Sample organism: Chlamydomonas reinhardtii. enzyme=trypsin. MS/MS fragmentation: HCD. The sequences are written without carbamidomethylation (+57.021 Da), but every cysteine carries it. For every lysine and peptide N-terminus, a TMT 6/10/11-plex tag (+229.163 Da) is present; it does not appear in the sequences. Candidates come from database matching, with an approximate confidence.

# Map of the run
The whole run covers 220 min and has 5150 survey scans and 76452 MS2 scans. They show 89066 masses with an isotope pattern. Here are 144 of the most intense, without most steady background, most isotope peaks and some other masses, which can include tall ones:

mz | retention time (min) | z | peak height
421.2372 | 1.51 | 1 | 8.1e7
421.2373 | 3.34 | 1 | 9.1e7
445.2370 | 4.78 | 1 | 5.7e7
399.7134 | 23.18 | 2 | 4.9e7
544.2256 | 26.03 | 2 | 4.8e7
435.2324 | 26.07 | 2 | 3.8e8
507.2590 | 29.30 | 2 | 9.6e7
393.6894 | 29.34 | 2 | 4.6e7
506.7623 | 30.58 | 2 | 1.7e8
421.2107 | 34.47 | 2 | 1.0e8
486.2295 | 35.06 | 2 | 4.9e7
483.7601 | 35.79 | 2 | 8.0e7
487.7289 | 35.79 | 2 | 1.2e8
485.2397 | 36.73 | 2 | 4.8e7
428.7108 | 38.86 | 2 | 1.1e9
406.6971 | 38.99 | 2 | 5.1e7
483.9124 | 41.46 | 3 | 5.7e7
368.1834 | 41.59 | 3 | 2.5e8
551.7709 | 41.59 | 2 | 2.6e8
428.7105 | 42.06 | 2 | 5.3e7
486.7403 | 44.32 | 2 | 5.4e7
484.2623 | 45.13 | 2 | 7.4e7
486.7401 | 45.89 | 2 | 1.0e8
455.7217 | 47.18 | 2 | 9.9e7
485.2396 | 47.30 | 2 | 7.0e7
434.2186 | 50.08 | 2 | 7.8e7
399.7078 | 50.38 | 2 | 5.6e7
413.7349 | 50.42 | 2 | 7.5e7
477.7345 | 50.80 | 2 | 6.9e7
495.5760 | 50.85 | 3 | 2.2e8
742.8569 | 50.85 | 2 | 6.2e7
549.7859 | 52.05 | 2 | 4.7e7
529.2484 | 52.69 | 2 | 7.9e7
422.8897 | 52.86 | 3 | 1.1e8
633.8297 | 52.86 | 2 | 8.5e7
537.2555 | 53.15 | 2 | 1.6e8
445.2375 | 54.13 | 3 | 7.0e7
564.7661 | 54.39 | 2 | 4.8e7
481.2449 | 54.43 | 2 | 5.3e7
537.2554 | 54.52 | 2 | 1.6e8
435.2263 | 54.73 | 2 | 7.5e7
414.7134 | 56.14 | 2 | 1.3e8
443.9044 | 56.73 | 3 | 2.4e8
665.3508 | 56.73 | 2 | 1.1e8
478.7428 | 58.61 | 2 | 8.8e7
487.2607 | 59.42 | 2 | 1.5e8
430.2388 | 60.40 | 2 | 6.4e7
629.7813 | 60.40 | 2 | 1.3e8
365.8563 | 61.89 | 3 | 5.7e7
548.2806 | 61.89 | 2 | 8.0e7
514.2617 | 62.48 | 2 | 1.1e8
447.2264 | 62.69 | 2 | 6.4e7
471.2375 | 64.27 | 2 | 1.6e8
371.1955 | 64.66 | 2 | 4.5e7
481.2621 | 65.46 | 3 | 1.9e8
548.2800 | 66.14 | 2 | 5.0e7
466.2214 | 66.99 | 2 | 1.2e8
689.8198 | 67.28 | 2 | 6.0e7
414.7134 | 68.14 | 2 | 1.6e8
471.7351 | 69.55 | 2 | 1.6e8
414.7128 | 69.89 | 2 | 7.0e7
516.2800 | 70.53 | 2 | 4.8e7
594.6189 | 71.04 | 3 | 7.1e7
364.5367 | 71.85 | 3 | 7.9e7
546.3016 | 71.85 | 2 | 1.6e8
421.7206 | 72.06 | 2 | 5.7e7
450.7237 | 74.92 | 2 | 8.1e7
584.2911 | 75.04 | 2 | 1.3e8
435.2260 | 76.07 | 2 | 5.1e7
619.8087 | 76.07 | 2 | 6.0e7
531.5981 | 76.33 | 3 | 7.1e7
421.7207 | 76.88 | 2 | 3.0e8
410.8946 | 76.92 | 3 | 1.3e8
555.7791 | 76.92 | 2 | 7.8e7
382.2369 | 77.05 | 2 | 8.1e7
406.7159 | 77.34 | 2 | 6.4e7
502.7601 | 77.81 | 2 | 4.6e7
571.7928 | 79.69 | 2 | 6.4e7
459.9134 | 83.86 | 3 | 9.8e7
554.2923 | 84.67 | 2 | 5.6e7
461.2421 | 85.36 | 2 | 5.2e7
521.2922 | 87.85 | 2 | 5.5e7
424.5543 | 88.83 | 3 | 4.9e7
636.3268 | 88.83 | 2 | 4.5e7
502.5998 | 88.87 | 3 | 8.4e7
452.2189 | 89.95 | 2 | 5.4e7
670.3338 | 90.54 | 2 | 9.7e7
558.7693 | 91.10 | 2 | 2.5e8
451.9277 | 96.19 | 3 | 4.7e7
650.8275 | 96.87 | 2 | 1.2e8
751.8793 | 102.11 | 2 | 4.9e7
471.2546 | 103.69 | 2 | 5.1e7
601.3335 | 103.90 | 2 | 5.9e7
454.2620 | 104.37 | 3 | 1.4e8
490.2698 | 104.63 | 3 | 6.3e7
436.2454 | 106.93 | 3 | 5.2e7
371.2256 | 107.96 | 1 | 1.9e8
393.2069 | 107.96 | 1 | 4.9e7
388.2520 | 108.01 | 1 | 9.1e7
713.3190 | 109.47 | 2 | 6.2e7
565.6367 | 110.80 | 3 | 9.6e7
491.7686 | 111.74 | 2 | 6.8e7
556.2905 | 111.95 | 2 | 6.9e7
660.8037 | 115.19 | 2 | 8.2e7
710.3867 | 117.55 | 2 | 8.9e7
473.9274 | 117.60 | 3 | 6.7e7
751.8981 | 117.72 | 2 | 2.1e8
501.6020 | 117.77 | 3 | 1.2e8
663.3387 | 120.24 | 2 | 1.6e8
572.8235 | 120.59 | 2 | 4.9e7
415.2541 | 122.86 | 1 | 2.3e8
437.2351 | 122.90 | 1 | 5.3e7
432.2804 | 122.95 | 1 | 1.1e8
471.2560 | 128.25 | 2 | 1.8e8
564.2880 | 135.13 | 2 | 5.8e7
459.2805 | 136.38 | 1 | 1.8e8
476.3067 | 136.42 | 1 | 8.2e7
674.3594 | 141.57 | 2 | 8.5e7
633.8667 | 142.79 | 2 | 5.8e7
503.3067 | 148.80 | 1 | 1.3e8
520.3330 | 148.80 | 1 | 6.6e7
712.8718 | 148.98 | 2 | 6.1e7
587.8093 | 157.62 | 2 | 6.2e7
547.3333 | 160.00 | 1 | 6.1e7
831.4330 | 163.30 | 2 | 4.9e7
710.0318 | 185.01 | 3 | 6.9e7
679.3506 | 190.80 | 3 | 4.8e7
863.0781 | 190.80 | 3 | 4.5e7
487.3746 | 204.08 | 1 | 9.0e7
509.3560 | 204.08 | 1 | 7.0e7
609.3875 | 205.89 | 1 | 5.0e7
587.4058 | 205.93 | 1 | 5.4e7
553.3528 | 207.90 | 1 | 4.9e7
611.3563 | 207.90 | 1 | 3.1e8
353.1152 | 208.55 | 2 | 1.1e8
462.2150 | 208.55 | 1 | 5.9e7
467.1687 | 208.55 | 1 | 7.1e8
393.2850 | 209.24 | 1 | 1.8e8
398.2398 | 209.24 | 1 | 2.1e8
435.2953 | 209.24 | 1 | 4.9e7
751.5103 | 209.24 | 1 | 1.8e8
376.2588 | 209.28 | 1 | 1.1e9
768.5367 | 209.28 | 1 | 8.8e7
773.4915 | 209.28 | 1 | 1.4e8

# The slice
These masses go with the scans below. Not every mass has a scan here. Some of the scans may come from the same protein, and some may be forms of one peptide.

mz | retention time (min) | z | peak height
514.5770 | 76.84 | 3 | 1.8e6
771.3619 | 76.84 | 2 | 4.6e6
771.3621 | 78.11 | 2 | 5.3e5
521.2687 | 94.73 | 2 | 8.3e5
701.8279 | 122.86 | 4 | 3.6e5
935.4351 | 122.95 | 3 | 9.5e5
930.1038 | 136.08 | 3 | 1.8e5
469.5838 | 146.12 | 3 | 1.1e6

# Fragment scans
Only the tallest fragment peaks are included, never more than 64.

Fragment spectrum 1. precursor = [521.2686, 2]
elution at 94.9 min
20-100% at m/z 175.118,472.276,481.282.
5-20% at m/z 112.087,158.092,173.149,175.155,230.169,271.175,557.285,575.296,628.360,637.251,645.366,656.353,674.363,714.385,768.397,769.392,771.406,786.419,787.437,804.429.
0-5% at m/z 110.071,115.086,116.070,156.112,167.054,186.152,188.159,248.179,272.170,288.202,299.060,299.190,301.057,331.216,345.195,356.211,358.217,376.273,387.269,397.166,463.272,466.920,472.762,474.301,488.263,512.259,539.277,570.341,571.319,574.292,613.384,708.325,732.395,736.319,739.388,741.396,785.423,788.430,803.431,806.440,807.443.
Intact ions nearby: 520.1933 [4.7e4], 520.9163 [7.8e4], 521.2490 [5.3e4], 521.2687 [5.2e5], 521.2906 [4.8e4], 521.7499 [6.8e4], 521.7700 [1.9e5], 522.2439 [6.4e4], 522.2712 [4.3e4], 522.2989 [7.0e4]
Peptide: S[+79.9663]GNSVLR - very high
Protein: Uncharacterized protein (CHLRE_06g308000v5, A0A2K3DRH4)
Interpreted peaks: 112.09 imm. R-NH3; 158.09 y1-NH3; 175.12 y1; 230.17 whole tag; 271.18 y2-NH3; 288.20 y2; 356.21 b2-H3PO4; 387.27 y3; 397.17 b1; 472.28 precursor-H3PO4²⁺; 474.30 y4; 512.26 precursor-H2O²⁺; 557.29 b4-H3PO4; 571.32 y5-NH3; 637.25 b4-H2O; 645.37 y6; 656.35 b5-H3PO4; 736.32 b5-H2O

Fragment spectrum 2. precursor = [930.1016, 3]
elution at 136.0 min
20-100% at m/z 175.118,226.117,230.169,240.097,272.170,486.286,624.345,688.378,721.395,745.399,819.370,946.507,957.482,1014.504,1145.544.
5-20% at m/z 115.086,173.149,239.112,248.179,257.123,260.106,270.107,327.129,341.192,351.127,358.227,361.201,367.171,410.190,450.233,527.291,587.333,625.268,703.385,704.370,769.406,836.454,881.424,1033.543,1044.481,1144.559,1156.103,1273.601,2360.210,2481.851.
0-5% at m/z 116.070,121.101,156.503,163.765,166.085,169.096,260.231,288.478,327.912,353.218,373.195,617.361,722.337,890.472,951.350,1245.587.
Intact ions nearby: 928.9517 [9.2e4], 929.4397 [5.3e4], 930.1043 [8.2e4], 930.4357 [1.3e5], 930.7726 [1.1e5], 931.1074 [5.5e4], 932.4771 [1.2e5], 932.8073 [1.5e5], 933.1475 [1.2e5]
Peptide: QQTTGPN[+0.9840]GMQQQQSPQPPS[+79.9663]VSPR - high
Protein: Uncharacterized protein (CHLRE_06g308000v5, A0A2K3DRH4)
Interpreted peaks: 175.12 y1; 226.12 int PQ; 230.17 whole tag; 257.12 int QQ; 260.11 int MQ; 270.11 int GPN[+0.9840]; 272.17 y2; 327.13 int GPN[+0.9840]G; 341.19 y3-H2O; 358.23 b1; 361.20 y7-H3PO4²⁺; 410.19 y7²⁺; 486.29 b2; 527.29 y5-H3PO4; 587.33 b3; 624.35 y6-H3PO4; 625.27 y5; 688.38 b4; 721.40 y7-H3PO4; 745.40 b5; 819.37 y7; 946.51 y9-H3PO4; 957.48 b7; 1014.50 b8; 1033.54 y10-H3PO4; 1044.48 y9; 1145.54 b9; 1273.60 b10

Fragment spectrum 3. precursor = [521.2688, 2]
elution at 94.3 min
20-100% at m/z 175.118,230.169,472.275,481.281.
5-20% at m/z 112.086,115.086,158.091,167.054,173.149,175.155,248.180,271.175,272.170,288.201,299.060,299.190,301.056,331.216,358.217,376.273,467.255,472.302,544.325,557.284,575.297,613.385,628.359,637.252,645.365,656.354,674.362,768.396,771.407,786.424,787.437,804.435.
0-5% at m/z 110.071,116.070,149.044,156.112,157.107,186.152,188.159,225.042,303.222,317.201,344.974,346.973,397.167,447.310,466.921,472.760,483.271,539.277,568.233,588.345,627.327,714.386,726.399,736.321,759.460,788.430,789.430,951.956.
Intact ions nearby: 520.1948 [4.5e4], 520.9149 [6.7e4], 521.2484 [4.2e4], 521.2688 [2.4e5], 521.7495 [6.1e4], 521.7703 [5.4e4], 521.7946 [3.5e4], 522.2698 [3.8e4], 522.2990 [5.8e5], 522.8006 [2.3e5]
Same precursor as scan 1. The peaks in common include that scan's b1, y1, y2 and y6.
Peptide: S[+79.9663]GNSVLR - very high
Protein: Uncharacterized protein (CHLRE_06g308000v5, A0A2K3DRH4)
Interpreted peaks: 112.09 imm. R-NH3; 157.11 y1-H2O; 158.09 y1-NH3; 175.12 y1; 230.17 whole tag; 271.18 y2-NH3; 288.20 y2; 397.17 b1; 472.28 precursor-H3PO4²⁺; 557.28 b4-H3PO4; 568.23 b3; 588.35 y5; 637.25 b4-H2O; 645.37 y6; 656.35 b5-H3PO4; 736.32 b5-H2O

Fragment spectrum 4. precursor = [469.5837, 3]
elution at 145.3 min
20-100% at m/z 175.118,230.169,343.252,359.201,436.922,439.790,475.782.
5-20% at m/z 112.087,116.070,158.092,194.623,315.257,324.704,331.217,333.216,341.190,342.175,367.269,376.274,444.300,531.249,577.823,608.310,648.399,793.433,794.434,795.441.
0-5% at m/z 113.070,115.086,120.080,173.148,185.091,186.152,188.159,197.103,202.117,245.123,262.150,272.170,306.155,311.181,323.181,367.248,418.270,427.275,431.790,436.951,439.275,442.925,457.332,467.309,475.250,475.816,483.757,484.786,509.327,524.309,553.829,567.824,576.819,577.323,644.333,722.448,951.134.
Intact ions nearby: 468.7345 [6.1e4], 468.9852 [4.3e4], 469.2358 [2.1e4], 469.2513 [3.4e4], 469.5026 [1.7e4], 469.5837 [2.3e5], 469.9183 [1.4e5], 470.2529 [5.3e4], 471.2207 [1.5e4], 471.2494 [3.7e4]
Peptide: LPS[+79.9663]RLGDPSR - very high
Protein: Uncharacterized protein (CHLRE_06g308000v5, A0A2K3DRH4)
Interpreted peaks: 112.09 imm. R-NH3; 158.09 y1-NH3; 175.12 y1; 185.09 int PS; 230.17 whole tag; 245.12 y2-NH3; 262.15 y2; 315.26 a1; 333.22 b4-H3PO4²⁺; 341.19 y3-H2O; 342.18 y3-NH3; 343.25 b1; 359.20 y3; 418.27 b6-H3PO4²⁺; 436.92 precursor-H3PO4³⁺; 475.78 b7-H3PO4²⁺; 483.76 y9-H3PO4²⁺; 509.33 b3-H3PO4; 524.31 b8-H3PO4²⁺; 531.25 y5; 567.82 b9-H3PO4²⁺; 644.33 y6

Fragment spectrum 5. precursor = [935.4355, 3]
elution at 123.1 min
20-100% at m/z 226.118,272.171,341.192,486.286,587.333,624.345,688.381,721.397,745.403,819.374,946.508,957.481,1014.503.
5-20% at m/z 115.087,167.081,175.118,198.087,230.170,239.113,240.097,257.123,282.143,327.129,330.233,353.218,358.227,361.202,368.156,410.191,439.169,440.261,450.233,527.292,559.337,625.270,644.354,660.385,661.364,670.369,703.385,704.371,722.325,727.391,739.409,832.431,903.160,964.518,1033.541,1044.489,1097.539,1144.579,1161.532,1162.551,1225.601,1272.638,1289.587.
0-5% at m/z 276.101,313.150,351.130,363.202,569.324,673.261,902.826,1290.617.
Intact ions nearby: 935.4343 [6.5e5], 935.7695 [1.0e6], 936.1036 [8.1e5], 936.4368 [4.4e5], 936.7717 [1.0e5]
Compared with scan 2, this peptide measures about 16.00 Da heavier. Recurring here: scan 2's b7, b8, y1, y2, y5, y7, y7²⁺ and y9. Shifted by that mass: scan 2's b9 to 1161.53, b10 to 1289.59.
Peptide: QQTTGPN[+0.9840]GM[+15.9949]QQQQSPQPPSVS[+79.9663]PR - high
Protein: Uncharacterized protein (CHLRE_06g308000v5, A0A2K3DRH4)
Interpreted peaks: 175.12 y1; 226.12 int PQ; 230.17 whole tag; 257.12 int QQ; 272.17 y2; 276.10 int M[+15.9949]Q; 282.14 int PPS; 313.15 int QSP; 327.13 int GPN[+0.9840]G; 330.23 a1; 341.19 y3-H3PO4; 358.23 b1; 361.20 y7-H3PO4²⁺; 410.19 y7²⁺; 439.17 y3; 440.26 y4-H3PO4; 486.29 b2; 527.29 y5-H3PO4; 559.34 a3; 569.32 b3-H2O; 587.33 b3; 624.35 y6-H3PO4; 625.27 y5; 660.39 a4; 670.37 b4-H2O; 673.26 int PN[+0.9840]GM[+15.9949]QQ; 688.38 b4; 721.40 y7-H3PO4; 722.33 y6; 727.39 b5-H2O; 745.40 b5; 819.37 y7; 946.51 y9-H3PO4; 957.48 b7; 1014.50 b8; 1033.54 y10-H3PO4; 1044.49 y9; 1097.54 b9-CH4SO; 1161.53 b9; 1225.60 b10-CH4SO; 1289.59 b10

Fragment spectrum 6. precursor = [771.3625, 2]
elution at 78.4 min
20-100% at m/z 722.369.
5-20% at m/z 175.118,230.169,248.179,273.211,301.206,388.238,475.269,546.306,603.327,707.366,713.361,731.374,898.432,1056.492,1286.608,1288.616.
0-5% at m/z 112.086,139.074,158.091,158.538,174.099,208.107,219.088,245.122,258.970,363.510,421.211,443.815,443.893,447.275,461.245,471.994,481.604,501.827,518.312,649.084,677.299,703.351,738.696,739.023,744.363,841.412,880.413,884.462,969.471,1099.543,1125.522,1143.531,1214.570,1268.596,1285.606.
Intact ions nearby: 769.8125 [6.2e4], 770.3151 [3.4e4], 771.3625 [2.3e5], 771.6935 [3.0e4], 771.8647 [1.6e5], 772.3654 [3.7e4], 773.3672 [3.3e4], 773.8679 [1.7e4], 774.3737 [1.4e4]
Peptide: ASSAGPPSGSAT[+79.9663]SR - low or ASSAGPPSGS[+79.9663]ATSR - very low or ASSAGPPSGSATS[+79.9663]R - very low
The peaks do not settle the modification site.
Protein: Uncharacterized protein (CHLRE_06g308000v5, A0A2K3DRH4)
Interpreted peaks, assuming the first: 112.09 imm. R-NH3; 158.09 y1-NH3; 175.12 y1; 230.17 whole tag; 245.12 y2-NH3; 273.21 a1; 301.21 b1; 388.24 b2; 421.21 y9-H3PO4²⁺; 447.28 a3; 475.27 b3; 518.31 a4; 546.31 b4; 603.33 b5; 722.37 precursor-H3PO4²⁺; 744.36 y8-H3PO4; 841.41 y9-H3PO4; 884.46 b8; 898.43 y10-H3PO4; 969.47 y11-H3PO4; 1056.49 y12-H3PO4; 1099.54 b11; 1143.53 y13-H3PO4

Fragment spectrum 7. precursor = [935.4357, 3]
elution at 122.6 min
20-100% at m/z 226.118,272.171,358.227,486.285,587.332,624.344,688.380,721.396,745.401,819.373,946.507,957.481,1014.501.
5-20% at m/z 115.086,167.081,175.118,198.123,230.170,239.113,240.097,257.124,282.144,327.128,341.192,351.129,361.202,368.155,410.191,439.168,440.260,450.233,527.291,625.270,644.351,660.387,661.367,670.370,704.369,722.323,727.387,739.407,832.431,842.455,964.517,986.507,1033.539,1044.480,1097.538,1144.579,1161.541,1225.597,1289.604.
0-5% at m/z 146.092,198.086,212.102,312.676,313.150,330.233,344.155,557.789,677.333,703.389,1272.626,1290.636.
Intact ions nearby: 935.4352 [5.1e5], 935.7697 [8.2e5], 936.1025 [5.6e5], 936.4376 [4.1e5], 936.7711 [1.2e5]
The same precursor as scan 5. The peaks in common include that scan's y1, y2, y3, y5, y6, y7, y7²⁺ and y9.
Peptide: QQTTGPN[+0.9840]GM[+15.9949]QQQQSPQPPSVS[+79.9663]PR - high
Protein: Uncharacterized protein (CHLRE_06g308000v5, A0A2K3DRH4)
Interpreted peaks: 175.12 y1; 198.12 int PQ-CO; 226.12 int PQ; 230.17 whole tag; 257.12 int QQ; 272.17 y2; 282.14 int PPS; 312.68 y6-H3PO4²⁺; 313.15 int QSP; 327.13 int GPN[+0.9840]G; 330.23 a1; 341.19 y3-H3PO4; 344.16 int QQS; 358.23 b1; 361.20 y7-H3PO4²⁺; 410.19 y7²⁺; 439.17 y3; 440.26 y4-H3PO4; 486.29 b2; 527.29 y5-H3PO4; 587.33 b3; 624.34 y6-H3PO4; 625.27 y5; 660.39 a4; 670.37 b4-H2O; 688.38 b4; 721.40 y7-H3PO4; 722.32 y6; 727.39 b5-H2O; 745.40 b5; 819.37 y7; 842.46 b6; 946.51 y9-H3PO4; 957.48 b7; 986.51 a8; 1014.50 b8; 1033.54 y10-H3PO4; 1044.48 y9; 1097.54 b9-CH4SO; 1161.54 b9; 1225.60 b10-CH4SO; 1289.60 b10

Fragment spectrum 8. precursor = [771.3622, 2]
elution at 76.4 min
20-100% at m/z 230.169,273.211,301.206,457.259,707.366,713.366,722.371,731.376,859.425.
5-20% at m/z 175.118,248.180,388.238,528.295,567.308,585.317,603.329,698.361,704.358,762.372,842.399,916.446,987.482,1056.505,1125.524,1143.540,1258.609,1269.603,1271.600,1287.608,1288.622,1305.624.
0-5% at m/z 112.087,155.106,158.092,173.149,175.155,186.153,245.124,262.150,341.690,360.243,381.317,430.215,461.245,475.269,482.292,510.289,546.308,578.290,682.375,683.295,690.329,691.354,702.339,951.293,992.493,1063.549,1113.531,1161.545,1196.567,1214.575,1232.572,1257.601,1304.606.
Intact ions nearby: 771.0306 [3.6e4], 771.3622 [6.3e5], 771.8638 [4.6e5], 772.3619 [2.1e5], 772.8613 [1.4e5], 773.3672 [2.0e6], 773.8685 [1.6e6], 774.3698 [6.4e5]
Peptide: ASS[+79.9663]AGPPSGSATSR - very high
Protein: Uncharacterized protein (CHLRE_06g308000v5, A0A2K3DRH4)
Interpreted peaks: 112.09 imm. R-NH3; 158.09 y1-NH3; 175.12 y1; 230.17 whole tag; 245.12 y2-NH3; 262.15 y2; 273.21 a1; 301.21 b1; 360.24 a2; 388.24 b2; 430.22 y9²⁺; 457.26 b3-H3PO4; 528.30 b4-H3PO4; 578.29 y6; 585.32 b5-H3PO4; 682.38 b6-H3PO4; 683.30 b5; 722.37 precursor-H3PO4²⁺; 762.37 y8; 842.40 y9-NH3; 859.43 y9; 916.45 y10; 987.48 y11; 1056.51 y12-H3PO4; 1143.54 y13-H3PO4

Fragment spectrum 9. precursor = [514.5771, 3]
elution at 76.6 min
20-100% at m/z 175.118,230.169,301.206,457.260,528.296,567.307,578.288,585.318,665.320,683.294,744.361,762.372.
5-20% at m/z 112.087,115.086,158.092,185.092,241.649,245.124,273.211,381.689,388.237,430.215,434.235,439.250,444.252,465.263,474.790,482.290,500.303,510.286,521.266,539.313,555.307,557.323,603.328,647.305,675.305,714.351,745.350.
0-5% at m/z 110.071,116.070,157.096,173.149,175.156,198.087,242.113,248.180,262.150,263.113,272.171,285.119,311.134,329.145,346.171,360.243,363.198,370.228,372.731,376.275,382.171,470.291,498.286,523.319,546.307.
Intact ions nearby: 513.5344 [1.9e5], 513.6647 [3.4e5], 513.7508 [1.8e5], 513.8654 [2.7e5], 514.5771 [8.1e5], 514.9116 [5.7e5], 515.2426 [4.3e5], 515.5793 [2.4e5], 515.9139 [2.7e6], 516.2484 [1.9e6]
Same neutral mass as scan 8, at another charge and at about the same time. Shared peaks include that scan's b1, b2, b5, y1, y2, y6, y8 and y9²⁺.
Peptide: ASS[+79.9663]AGPPSGSATSR - high
Protein: Uncharacterized protein (CHLRE_06g308000v5, A0A2K3DRH4)
Interpreted peaks: 112.09 imm. R-NH3; 157.10 int PS-CO; 158.09 y1-NH3; 175.12 y1; 185.09 int PS; 230.17 whole tag; 242.11 int PSG; 245.12 y2-NH3; 262.15 y2; 273.21 a1; 301.21 b1; 329.15 int PSGS; 346.17 y3-NH3; 360.24 a2; 363.20 y3; 370.23 b2-H2O; 381.69 y8²⁺; 388.24 b2; 430.22 y9²⁺; 434.24 y4; 457.26 b3-H3PO4; 521.27 y5; 528.30 b4-H3PO4; 578.29 y6; 585.32 b5-H3PO4; 647.31 y7-H2O; 665.32 y7; 683.29 b5; 744.36 y8-H2O; 745.35 y8-NH3; 762.37 y8

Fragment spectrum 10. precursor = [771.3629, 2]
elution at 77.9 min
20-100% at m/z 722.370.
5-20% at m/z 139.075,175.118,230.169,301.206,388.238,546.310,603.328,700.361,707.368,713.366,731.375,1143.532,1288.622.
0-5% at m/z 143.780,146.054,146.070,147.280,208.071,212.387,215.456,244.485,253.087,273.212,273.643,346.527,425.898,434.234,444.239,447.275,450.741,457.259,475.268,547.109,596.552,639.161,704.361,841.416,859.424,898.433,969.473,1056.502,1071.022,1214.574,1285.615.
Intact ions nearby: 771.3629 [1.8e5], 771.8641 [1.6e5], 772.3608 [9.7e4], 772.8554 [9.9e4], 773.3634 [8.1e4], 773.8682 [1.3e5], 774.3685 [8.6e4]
Peptide: ASSAGPPSGS[+79.9663]ATSR - low or ASSAGPPS[+79.9663]GSATSR - low
The peaks do not settle the modification site.
Protein: Uncharacterized protein (CHLRE_06g308000v5, A0A2K3DRH4)
Interpreted peaks, assuming the first: 175.12 y1; 230.17 whole tag; 273.21 a1; 301.21 b1; 388.24 b2; 434.23 y4; 447.28 a3; 457.26 b3-H2O; 475.27 b3; 546.31 b4; 603.33 b5; 722.37 precursor-H3PO4²⁺; 841.42 y9-H3PO4; 898.43 y10-H3PO4; 969.47 y11-H3PO4; 1056.50 y12-H3PO4; 1143.53 y13-H3PO4

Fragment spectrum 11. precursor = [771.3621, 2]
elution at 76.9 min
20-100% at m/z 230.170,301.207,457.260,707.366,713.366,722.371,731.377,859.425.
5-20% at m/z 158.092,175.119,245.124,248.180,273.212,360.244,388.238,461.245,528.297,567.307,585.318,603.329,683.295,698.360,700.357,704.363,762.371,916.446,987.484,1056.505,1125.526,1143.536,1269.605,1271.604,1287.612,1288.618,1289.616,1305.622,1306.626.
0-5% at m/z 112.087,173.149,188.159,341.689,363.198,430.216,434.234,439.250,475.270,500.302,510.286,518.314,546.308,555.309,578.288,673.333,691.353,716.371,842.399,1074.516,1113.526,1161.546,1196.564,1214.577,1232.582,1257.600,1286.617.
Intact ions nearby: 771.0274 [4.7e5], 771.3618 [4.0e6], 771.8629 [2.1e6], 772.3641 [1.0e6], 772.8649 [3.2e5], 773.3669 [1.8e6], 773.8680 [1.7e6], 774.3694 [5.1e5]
The same neutral mass as scan 9, at another charge and at about the same time. Shared peaks include scan 9's b2, b5, y1, y3, y4, y6, y8 and y9²⁺.
Peptide: ASS[+79.9663]AGPPSGSATSR - high
Protein: Uncharacterized protein (CHLRE_06g308000v5, A0A2K3DRH4)
Interpreted peaks: 112.09 imm. R-NH3; 158.09 y1-NH3; 175.12 y1; 230.17 whole tag; 245.12 y2-NH3; 273.21 a1; 301.21 b1; 360.24 a2; 363.20 y3; 388.24 b2; 430.22 y9²⁺; 434.23 y4; 457.26 b3-H3PO4; 528.30 b4-H3PO4; 578.29 y6; 585.32 b5-H3PO4; 683.30 b5; 722.37 precursor-H3PO4²⁺; 762.37 y8; 842.40 y9-NH3; 859.43 y9; 916.45 y10; 987.48 y11; 1056.51 y12-H3PO4; 1143.54 y13-H3PO4

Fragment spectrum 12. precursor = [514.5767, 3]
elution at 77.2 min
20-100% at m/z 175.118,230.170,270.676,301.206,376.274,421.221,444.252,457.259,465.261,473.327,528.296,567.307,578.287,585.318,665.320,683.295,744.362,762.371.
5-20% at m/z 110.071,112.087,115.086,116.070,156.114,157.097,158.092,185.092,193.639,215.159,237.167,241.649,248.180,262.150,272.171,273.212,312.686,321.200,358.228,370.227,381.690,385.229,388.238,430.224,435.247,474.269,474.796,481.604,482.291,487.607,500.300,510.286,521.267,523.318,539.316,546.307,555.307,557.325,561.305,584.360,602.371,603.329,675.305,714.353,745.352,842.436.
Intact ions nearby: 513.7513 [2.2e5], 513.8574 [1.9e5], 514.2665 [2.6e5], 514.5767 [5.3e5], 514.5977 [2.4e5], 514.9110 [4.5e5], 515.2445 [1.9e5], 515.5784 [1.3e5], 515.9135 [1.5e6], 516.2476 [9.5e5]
The same precursor as scan 9. The peaks in common include that scan's b5, y1, y2, y5, y6, y7, y8 and y8²⁺.
Peptide: ASS[+79.9663]AGPPSGSATSR - high or AS[+79.9663]SAGPPSGSATSR - very low
The peaks do not settle the modification site.
Protein: Uncharacterized protein (CHLRE_06g308000v5, A0A2K3DRH4)
Interpreted peaks, assuming the first: 112.09 imm. R-NH3; 157.10 int PS-CO; 158.09 y1-NH3; 175.12 y1; 185.09 int PS; 230.17 whole tag; 262.15 y2; 273.21 a1; 301.21 b1; 370.23 b2-H2O; 381.69 y8²⁺; 388.24 b2; 457.26 b3-H3PO4; 521.27 y5; 528.30 b4-H3PO4; 578.29 y6; 585.32 b5-H3PO4; 665.32 y7; 683.30 b5; 744.36 y8-H2O; 745.35 y8-NH3; 762.37 y8

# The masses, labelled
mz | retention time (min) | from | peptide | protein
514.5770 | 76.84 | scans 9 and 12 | ASS[+79.9663]AGPPSGSATSR | Uncharacterized protein (A0A2K3DRH4)
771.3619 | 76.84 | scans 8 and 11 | ASS[+79.9663]AGPPSGSATSR | Uncharacterized protein (A0A2K3DRH4)
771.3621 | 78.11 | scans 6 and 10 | ASSAGPPSGS[+79.9663]ATSR (site uncertain) | Uncharacterized protein (A0A2K3DRH4)
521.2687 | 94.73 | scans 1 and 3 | S[+79.9663]GNSVLR | Uncharacterized protein (A0A2K3DRH4)
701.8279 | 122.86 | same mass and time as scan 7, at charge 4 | QQTTGPN[+0.9840]GM[+15.9949]QQQQSPQPPSVS[+79.9663]PR | Uncharacterized protein (A0A2K3DRH4)
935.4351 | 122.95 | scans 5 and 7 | QQTTGPN[+0.9840]GM[+15.9949]QQQQSPQPPSVS[+79.9663]PR | Uncharacterized protein (A0A2K3DRH4)
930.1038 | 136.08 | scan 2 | QQTTGPN[+0.9840]GMQQQQSPQPPS[+79.9663]VSPR | Uncharacterized protein (A0A2K3DRH4)
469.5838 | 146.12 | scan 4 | LPS[+79.9663]RLGDPSR | Uncharacterized protein (A0A2K3DRH4)

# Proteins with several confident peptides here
- Scans 1, 2, 3, 4, 5, 6, 7, 8, 9, 10, 11 and 12: 4 peptides of Uncharacterized protein (CHLRE_06g308000v5, A0A2K3DRH4). These scans cover residues 1589-1621 and 1874-1894 of its 1989 residues.